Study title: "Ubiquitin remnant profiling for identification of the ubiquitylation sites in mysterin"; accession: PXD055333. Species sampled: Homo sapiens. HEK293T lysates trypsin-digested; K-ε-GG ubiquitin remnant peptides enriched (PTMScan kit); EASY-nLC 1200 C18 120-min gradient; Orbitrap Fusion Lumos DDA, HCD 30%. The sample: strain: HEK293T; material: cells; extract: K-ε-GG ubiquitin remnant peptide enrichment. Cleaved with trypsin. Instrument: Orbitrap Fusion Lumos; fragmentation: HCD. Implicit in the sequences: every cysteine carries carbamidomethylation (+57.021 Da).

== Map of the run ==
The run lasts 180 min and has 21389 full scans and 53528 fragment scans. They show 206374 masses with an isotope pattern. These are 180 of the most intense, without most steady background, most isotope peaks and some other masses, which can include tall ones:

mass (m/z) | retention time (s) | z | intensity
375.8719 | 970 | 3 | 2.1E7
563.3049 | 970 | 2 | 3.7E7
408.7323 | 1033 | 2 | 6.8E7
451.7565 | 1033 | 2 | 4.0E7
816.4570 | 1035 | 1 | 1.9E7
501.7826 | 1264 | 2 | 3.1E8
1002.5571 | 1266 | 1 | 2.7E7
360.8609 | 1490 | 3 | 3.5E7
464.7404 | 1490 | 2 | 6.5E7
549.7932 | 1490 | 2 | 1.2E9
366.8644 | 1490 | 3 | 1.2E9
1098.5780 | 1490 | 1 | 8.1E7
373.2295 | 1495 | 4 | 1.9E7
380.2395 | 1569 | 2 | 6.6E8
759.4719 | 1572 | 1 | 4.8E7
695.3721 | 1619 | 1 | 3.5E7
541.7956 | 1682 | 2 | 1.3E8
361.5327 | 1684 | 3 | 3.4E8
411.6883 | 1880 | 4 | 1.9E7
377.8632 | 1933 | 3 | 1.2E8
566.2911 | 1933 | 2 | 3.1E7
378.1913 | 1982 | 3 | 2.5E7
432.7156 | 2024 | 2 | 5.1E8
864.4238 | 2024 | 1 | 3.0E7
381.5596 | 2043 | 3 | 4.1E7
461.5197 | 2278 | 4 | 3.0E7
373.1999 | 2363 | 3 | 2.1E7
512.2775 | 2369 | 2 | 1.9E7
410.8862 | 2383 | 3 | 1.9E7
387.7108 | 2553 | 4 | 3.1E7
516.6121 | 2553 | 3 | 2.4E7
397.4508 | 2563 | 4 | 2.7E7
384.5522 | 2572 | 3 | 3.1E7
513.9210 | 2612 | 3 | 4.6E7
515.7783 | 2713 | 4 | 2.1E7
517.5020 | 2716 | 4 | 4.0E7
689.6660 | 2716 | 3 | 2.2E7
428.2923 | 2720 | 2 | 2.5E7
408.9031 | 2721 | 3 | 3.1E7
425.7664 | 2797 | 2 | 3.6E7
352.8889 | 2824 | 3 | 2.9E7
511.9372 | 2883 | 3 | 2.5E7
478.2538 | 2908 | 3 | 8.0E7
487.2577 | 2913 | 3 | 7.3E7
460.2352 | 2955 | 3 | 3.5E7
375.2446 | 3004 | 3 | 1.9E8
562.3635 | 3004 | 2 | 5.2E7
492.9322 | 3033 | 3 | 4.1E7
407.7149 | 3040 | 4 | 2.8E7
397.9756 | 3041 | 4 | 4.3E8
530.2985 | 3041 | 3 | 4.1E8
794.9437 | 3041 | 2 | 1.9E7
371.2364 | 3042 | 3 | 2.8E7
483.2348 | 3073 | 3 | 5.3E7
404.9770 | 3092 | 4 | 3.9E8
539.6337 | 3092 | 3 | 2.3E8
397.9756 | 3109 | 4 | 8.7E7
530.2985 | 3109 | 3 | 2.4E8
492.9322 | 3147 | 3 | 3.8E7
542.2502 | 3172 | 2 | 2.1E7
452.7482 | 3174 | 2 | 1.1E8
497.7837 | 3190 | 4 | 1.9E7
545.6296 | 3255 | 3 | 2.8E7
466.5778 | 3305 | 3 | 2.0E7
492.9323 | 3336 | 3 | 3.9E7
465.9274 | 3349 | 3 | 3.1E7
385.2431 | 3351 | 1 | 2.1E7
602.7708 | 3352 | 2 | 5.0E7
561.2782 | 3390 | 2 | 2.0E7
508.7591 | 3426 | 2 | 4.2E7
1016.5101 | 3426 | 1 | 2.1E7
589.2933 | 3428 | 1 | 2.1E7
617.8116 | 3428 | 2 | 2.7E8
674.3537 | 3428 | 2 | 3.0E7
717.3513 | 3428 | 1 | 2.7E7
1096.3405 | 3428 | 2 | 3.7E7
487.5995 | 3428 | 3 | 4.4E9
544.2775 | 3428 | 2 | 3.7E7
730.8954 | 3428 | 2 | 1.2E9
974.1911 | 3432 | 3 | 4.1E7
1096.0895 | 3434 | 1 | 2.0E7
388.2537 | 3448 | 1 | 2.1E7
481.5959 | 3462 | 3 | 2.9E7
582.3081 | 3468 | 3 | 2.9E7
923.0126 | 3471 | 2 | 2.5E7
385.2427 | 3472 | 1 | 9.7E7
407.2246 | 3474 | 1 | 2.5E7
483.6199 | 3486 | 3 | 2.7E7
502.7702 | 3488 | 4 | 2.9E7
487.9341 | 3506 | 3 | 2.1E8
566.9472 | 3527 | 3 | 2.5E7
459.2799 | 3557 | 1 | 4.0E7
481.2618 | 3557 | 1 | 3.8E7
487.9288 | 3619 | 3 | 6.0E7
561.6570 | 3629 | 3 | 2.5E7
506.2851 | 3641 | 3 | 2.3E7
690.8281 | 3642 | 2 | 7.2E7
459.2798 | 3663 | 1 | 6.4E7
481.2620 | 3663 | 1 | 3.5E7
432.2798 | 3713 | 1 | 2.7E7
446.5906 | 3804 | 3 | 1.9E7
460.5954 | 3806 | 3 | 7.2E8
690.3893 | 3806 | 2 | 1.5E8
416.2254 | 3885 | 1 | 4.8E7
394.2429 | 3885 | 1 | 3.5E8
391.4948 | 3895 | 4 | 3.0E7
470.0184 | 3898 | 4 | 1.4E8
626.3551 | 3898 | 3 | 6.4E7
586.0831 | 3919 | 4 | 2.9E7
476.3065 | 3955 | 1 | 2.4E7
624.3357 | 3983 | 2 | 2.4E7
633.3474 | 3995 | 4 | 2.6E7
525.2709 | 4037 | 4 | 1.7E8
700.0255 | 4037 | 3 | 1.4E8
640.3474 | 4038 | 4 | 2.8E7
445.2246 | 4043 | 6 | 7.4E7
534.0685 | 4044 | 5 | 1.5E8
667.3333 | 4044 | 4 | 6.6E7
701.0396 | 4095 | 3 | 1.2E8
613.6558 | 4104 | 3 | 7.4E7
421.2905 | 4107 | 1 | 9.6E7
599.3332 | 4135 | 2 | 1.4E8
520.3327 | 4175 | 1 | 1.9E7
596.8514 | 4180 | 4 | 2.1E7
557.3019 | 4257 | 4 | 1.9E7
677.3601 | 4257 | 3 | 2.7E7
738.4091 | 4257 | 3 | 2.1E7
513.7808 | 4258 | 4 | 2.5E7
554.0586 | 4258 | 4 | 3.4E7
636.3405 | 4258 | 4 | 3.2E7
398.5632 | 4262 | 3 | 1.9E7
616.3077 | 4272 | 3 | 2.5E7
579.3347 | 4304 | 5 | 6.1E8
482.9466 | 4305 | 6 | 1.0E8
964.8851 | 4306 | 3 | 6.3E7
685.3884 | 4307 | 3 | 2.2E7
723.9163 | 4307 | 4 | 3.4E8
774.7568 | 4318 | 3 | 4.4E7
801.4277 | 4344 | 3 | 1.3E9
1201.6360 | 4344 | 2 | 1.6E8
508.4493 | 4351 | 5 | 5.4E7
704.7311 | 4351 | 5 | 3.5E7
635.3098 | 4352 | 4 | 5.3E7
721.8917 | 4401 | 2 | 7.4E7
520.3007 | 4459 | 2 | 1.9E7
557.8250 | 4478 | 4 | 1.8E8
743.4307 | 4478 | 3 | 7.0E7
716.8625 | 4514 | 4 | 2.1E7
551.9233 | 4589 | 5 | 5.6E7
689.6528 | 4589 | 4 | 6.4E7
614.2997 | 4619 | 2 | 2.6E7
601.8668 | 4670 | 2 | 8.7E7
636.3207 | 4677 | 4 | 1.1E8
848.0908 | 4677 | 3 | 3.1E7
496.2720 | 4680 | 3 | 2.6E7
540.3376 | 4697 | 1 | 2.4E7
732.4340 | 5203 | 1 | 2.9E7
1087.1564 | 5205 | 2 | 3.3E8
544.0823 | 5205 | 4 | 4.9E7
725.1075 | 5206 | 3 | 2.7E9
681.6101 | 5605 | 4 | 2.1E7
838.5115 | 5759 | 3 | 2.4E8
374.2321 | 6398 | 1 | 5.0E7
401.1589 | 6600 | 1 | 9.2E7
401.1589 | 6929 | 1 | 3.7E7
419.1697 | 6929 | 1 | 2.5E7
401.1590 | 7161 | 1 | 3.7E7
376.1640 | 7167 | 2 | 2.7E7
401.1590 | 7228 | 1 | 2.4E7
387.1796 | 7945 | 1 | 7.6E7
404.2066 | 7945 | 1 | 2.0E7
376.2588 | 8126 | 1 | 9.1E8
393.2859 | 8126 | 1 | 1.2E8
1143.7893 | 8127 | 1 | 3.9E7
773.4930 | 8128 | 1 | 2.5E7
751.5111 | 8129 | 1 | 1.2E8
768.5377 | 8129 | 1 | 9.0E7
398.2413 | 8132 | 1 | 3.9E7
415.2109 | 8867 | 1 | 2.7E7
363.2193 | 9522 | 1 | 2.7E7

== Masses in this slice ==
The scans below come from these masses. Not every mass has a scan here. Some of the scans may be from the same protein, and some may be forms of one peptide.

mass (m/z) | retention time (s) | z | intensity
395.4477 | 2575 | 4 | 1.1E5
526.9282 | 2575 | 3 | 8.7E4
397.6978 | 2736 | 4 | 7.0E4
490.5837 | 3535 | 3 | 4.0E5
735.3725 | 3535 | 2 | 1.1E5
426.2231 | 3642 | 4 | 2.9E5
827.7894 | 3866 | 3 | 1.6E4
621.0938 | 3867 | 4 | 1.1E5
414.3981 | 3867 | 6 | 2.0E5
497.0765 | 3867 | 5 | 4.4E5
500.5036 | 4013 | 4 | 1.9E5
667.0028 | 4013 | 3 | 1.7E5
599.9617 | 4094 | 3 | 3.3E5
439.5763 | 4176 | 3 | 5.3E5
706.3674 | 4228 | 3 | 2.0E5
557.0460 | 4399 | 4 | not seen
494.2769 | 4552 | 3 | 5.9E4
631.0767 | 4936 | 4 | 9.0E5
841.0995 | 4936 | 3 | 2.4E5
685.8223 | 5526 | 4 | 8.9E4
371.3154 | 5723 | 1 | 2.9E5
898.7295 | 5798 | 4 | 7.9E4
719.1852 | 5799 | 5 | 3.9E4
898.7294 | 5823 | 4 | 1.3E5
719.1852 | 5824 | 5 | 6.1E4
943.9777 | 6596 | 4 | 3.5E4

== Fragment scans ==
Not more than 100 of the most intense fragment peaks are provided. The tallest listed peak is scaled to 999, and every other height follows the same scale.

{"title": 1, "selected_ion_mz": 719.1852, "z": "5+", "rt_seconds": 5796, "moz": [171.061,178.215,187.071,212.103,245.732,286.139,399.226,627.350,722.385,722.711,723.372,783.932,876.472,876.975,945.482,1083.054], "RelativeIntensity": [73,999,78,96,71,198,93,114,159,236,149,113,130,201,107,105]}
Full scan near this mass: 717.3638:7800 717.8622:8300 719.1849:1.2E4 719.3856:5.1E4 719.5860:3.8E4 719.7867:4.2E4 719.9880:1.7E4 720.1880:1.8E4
Matched peaks:
y10++: 627.350
y13++ +AEI: 783.932
y15++ +NA: 876.472
y19++: 1083.054
y25+++: 945.482
b2 +DA: 187.071
b3 +V: 286.139
b4 +L: 399.226
y15++ 13C: 876.975
Ranking: {"DAVLLVFANKQDLPNAMNAAEITDK(+114.04)LGLHSLR": "90%"}

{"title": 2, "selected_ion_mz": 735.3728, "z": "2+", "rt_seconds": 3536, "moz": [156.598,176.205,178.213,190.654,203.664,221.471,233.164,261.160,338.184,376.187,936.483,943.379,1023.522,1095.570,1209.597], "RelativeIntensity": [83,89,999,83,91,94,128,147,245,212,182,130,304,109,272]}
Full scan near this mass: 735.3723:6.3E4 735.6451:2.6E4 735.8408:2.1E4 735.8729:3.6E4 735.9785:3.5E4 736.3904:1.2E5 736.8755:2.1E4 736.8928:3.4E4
Matched peaks:
y2 +YR: 338.184
y7: 936.483
y8 +S: 1023.522
y10 +DA: 1209.597
b2 +FL: 261.160
b3 +D: 376.187
a2: 233.164
Ranking: {"FLDASGAK(+114.04)LDYR": "90%"}

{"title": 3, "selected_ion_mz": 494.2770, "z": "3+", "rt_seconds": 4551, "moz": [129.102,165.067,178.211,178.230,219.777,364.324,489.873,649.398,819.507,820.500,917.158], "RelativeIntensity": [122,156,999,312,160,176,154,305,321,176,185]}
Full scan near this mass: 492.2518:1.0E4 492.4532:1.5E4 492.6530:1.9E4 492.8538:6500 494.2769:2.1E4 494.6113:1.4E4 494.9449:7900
Matched peaks:
y4: 649.398
y6 +AV: 819.507
y1-H2O: 129.102
Ranking: {"EGVSAAFAVK(+114.04)LFK": "60%"}

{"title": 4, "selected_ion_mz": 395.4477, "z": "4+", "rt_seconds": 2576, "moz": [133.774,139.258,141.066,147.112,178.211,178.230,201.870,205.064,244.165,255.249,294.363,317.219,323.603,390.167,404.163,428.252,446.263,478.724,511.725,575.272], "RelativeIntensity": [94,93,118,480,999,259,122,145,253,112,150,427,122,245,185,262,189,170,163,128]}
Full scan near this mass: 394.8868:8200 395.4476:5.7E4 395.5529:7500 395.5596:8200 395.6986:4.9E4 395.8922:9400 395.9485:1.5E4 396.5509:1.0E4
Matched peaks:
y1 +K: 147.112
y3 +GL: 317.219
y4 +E: 446.263
b2 +GM(+15.99): 205.064
b8++: 404.163
y4-H2O: 428.252
b2-CH4SO: 141.066
Ranking: {"GM(+15.99)AEGHHAVNIEGLK": "90%"}

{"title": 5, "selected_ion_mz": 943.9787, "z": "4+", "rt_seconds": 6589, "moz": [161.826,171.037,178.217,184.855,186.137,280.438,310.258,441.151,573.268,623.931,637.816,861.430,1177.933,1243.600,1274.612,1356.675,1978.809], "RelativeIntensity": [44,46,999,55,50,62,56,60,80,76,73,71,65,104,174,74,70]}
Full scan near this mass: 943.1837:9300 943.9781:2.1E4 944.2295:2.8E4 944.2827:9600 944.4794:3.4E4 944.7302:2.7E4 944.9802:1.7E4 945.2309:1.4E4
Matched peaks:
y8: 861.430
y12: 1274.612
y12++: 637.816
b11: 1243.600
b12 +L: 1356.675
Ranking: {"MLAEDELRDAVLLVFANK(+114.04)QDLPNAMNAAEITDK": "60%"}

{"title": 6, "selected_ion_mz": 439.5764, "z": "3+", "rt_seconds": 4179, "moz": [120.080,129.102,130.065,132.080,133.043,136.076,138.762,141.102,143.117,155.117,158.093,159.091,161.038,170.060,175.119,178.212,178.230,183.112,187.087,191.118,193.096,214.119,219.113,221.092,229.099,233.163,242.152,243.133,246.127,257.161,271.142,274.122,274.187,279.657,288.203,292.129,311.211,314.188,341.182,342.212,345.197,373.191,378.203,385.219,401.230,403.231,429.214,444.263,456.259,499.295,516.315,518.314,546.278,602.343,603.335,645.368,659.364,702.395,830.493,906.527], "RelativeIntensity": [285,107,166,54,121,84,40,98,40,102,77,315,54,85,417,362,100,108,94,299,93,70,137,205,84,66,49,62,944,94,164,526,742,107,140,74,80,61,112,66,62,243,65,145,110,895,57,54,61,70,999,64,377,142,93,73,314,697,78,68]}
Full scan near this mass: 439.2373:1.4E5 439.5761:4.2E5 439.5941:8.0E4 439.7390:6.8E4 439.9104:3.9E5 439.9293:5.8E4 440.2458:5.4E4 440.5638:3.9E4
Matched peaks:
y1 +R: 175.119
y2 +V: 274.187
y3 +E: 403.231
y4 +L: 516.315
y5 +W: 702.395
b2 +CL: 274.122
b3 +V: 373.191
y1-NH3: 158.093
y2-NH3: 257.161
y3-H2O: 385.219
a1: 133.043
a2: 246.127
a3: 345.197
internal LE: 243.133
internal VK(+114.04): 342.212
internal WLE: 429.214
immonium W: 159.091
Ranking: {"CLVK(+114.04)WLEVR": "99%"}

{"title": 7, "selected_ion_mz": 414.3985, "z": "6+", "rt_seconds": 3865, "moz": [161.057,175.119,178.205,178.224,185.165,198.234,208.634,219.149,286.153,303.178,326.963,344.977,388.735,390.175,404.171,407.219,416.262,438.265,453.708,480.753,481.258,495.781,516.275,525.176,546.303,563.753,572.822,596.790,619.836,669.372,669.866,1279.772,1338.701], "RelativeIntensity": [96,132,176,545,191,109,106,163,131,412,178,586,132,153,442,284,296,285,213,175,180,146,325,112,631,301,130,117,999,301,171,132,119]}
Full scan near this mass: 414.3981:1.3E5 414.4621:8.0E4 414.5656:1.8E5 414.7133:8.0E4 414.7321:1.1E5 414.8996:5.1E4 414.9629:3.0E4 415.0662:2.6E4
Matched peaks:
y1 +R: 175.119
y6++: 388.735
y7++ +V: 438.265
y8++ +D: 495.781
y9++ +T: 546.303
y10++ +F: 619.836
y11++ +V: 669.372
b7++: 407.219
b8++ +F: 480.753
b9++ +A: 516.275
b10++ +I: 572.822
b8++ 13C: 481.258
Ranking: {"KKGTHFNFAIVFTDVKRPGYR": "99%"}

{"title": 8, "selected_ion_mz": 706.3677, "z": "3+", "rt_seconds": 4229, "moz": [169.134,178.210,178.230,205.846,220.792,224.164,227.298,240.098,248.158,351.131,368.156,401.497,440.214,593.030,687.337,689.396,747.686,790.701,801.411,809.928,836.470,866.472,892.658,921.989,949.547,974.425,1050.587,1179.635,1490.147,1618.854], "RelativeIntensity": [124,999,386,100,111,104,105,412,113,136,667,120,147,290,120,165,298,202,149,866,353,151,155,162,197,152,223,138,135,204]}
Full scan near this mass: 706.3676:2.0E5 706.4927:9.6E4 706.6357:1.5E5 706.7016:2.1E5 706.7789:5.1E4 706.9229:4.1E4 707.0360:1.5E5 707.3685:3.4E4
Matched peaks:
y2 +TK: 248.158
y5 +QK(+114.04)A: 689.396
y6 +F: 836.470
y7 +L: 949.547
y8 +T: 1050.587
y9 +E: 1179.635
y13: 1618.854
y13++: 809.928
y14++ +L: 866.472
y13-NH3++: 801.411
y15-NH3++: 921.989
b2-H2O: 240.098
b3-H2O: 368.156
internal PVNE: 440.214
Ranking: {"EQQLPVNEETLFQK(+114.04)ATK": "95%"}

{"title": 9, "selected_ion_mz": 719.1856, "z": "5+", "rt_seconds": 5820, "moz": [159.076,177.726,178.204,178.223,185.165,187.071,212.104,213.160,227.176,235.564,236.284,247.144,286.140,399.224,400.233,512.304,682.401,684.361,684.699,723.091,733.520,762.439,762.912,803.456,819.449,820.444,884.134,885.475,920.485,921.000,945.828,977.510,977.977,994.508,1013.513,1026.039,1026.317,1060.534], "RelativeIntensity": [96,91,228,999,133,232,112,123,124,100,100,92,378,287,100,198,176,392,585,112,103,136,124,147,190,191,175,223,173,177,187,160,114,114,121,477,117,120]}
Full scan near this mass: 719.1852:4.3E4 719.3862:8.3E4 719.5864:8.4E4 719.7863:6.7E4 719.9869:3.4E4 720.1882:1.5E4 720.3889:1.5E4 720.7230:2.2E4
Same precursor as scan 1 and at about the same time. A modification may sit on another residue here, which would move the fragments between the two sites. Shared peaks include scan 1's b2, b3 and b4.
Matched peaks:
y6: 682.401
y14++: 762.439
y15++ +N: 819.449
y17++ +AM: 920.485
y18++ +N: 977.510
y19++ +P: 1026.039
y19+++: 684.361
y26+++: 994.508
b2 +DA: 187.071
b3 +V: 286.140
b4 +L: 399.224
b5 +L: 512.304
b13-NH3++: 762.912
a2: 159.076
internal VL-CO: 185.165
internal PN: 212.104
internal VL: 213.160
internal LL: 227.176
internal VF: 247.144
y19+++ 13C: 684.699
Ranking: {"DAVLLVFANK(+114.04)QDLPNAMNAAEITDKLGLHSLR": "90%"}

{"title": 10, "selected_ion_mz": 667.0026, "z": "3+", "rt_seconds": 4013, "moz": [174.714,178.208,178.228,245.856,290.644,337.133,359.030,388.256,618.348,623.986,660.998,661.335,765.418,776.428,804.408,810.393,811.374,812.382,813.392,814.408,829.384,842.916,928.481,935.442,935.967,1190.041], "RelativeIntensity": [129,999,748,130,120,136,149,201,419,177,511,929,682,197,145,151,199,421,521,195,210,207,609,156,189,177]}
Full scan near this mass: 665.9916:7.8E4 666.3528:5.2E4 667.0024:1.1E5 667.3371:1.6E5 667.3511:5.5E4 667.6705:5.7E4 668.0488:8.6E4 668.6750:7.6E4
Matched peaks:
y4: 388.256
y6 +TE: 618.348
y7 +F: 765.418
y8 +Y: 928.481
y13++: 842.916
y15++ +SV: 935.967
b7: 829.384
b7-H2O: 811.374
prec-H2O+++: 660.998
prec-NH3+++: 661.335
Ranking: {"QSVEHFTK(+114.04)YFTEAGLK": "90%"}

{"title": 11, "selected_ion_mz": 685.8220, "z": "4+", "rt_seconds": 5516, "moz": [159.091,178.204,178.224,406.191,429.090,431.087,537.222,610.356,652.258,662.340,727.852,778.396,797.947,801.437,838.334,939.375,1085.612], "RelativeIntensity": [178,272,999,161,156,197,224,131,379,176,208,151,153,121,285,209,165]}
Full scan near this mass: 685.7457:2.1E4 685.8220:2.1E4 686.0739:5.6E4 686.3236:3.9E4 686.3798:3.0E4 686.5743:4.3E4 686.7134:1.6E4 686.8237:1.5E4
Matched peaks:
y3 +ACR: 406.191
y4 +M: 537.222
y5 +D: 652.258
y6 +W: 838.334
y7 +T: 939.375
b11++: 662.340
b12++ +M: 727.852
immonium W: 159.091
Ranking: {"HKPFVSHFM(+15.99)PVMFSLTWDMACR": "80%", "HKPFVSHFMPVM(+15.99)FSLTWDMACR": "10%"}

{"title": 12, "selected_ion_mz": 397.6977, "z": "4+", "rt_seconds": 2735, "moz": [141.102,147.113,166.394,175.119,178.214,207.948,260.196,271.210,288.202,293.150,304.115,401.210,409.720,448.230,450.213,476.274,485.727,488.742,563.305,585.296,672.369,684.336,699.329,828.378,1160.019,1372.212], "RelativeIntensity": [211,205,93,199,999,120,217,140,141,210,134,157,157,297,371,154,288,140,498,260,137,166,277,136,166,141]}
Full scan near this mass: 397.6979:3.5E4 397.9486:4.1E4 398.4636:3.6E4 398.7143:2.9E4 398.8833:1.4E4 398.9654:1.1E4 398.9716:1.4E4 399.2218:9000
Matched peaks:
y1 +R: 175.119
y2 +L: 288.202
y3 +C: 448.230
y4 +H: 585.296
y4++: 293.150
y5 +N: 699.329
y6 +E: 828.378
y7++ +A: 450.213
y8++ +A: 485.727
Ranking: {"FDK(+114.04)LAAENHCLR": "99%"}

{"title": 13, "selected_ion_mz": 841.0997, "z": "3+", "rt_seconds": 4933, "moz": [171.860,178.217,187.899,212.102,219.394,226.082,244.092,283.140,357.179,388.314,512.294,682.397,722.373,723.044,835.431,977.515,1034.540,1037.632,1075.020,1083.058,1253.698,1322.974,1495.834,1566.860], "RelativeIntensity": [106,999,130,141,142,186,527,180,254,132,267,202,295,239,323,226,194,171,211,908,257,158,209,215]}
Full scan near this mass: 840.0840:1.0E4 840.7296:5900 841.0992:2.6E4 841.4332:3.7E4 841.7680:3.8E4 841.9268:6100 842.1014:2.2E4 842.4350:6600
Matched peaks:
y4: 512.294
y6 +GL: 682.397
y8 +K(+114.04)L: 1037.632
y10 +TD: 1253.698
y12 +EI: 1495.834
y13 +A: 1566.860
y17++: 977.515
y18++ +N: 1034.540
y19++ +P: 1083.058
y19+++: 722.373
b2 +QD: 244.092
b3 +L: 357.179
b2-H2O: 226.082
prec-NH3+++: 835.431
internal PN: 212.102
internal PNA: 283.140
Ranking: {"QDLPNAMNAAEITDK(+114.04)LGLHSLR": "90%"}

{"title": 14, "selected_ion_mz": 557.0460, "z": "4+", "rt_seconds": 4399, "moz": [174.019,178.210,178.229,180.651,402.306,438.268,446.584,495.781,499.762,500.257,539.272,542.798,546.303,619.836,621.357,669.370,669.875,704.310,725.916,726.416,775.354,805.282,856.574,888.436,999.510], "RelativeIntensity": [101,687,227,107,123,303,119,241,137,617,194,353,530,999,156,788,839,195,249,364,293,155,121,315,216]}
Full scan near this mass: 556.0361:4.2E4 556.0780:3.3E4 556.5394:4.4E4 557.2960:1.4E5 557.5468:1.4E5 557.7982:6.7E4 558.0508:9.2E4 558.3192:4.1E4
Relative to scan 7, the neutral mass is about 256.19 Da lighter. The peaks in common include that scan's y7++, y8++, y9++, y10++ and y11++.
Matched peaks:
y7++: 438.268
y8++ +D: 495.781
y9++ +T: 546.303
y10++ +F: 619.836
y11++ +V: 669.370
y11+++: 446.584
y12++ +I: 725.916
b6: 704.310
b7 +A: 775.354
b8 +I: 888.436
y11++ 13C: 669.875
y12++ 13C: 726.416
Ranking: {"GTHFNFAIVFTDVKRPGYR": "90%"}

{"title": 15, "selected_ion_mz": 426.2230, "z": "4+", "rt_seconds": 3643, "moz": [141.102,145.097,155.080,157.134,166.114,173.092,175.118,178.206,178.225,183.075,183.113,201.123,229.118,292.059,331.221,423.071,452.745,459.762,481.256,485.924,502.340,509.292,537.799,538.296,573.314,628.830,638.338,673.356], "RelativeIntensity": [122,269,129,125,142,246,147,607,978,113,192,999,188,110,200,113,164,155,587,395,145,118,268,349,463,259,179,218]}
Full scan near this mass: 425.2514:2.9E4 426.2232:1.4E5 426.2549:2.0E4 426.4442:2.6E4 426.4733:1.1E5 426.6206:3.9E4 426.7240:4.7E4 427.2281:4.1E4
Matched peaks:
y1 +R: 175.118
y2 +R: 331.221
y2++: 166.114
y6++: 481.256
y7++ +L: 537.799
y8++ +A: 573.314
y10++ +AE: 673.356
b2 +DL: 229.118
b10++: 628.830
a2: 201.123
y7++ 13C: 538.296
Ranking: {"DLQAEALCK(+114.04)LDRR": "99%"}

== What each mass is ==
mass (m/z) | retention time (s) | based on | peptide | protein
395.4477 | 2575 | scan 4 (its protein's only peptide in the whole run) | GM(+15.99)AEGHHAVNIEGLK | KANK1 (rests on one peptide)
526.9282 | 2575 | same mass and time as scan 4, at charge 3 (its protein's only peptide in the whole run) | GM(+15.99)AEGHHAVNIEGLK | KANK1 (rests on one peptide)
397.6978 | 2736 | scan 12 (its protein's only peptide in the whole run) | FDK(+114.04)LAAENHCLR | ADCY6 (or a close relative) (rests on one peptide)
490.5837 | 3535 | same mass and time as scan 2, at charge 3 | FLDASGAK(+114.04)LDYR | BZW1
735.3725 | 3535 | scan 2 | FLDASGAK(+114.04)LDYR | BZW1
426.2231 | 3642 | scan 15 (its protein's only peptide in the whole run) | DLQAEALCK(+114.04)LDRR | BAG1 (rests on one peptide)
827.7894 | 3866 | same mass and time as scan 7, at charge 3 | KKGTHFNFAIVFTDVKRPGYR | SAP18
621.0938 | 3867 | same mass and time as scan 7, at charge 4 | KKGTHFNFAIVFTDVKRPGYR | SAP18
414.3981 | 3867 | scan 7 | KKGTHFNFAIVFTDVKRPGYR | SAP18
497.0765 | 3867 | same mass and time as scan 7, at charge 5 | KKGTHFNFAIVFTDVKRPGYR | SAP18
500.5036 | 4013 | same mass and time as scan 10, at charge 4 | QSVEHFTK(+114.04)YFTEAGLK | BZW1
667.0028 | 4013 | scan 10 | QSVEHFTK(+114.04)YFTEAGLK | BZW1
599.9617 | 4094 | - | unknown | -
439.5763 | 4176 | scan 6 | CLVK(+114.04)WLEVR | RNF122
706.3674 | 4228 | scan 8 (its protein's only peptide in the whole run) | EQQLPVNEETLFQK(+114.04)ATK | POGZ (rests on one peptide)
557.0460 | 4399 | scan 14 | GTHFNFAIVFTDVKRPGYR | SAP18
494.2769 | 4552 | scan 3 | EGVSAAFAVK(+114.04)LFK (uncertain) | BZW1, if the peptide is right
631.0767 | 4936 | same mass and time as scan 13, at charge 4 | QDLPNAMNAAEITDK(+114.04)LGLHSLR | ARF1 (or a close relative)
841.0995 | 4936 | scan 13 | QDLPNAMNAAEITDK(+114.04)LGLHSLR | ARF1 (or a close relative)
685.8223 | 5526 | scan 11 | HKPFVSHFM(+15.99)PVMFSLTWDMACR (site uncertain) | TUFM
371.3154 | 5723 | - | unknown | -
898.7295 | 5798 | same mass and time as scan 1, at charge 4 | DAVLLVFANKQDLPNAMNAAEITDK(+114.04)LGLHSLR | ARF1 (or a close relative)
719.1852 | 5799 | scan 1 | DAVLLVFANKQDLPNAMNAAEITDK(+114.04)LGLHSLR | ARF1 (or a close relative)
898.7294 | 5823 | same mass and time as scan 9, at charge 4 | DAVLLVFANK(+114.04)QDLPNAMNAAEITDKLGLHSLR | ARF1 (or a close relative)
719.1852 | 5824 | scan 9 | DAVLLVFANK(+114.04)QDLPNAMNAAEITDKLGLHSLR | ARF1 (or a close relative)
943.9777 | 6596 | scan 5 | MLAEDELRDAVLLVFANK(+114.04)QDLPNAMNAAEITDK (uncertain) | ARF1 (or a close relative), if the peptide is right

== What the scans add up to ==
- Scans 1, 9 and 13: 2 peptides of ADP-ribosylation factor 1 (ARF1, P84077). These scans cover residues 118-149 of its 181 residues. Each could also come from a close relative. Scan 5 may belong here too.
- Scans 2 and 10: 2 peptides of eIF5-mimic protein 2 (BZW1, Q7L1Q6). These scans cover residues 53-64 and 224-239 of its 419 residues. Scan 3 may belong here too.
- Scans 7 and 14: 2 peptides of Histone deacetylase complex subunit SAP18 (SAP18, O00422). These scans cover residues 82-102 of its 153 residues.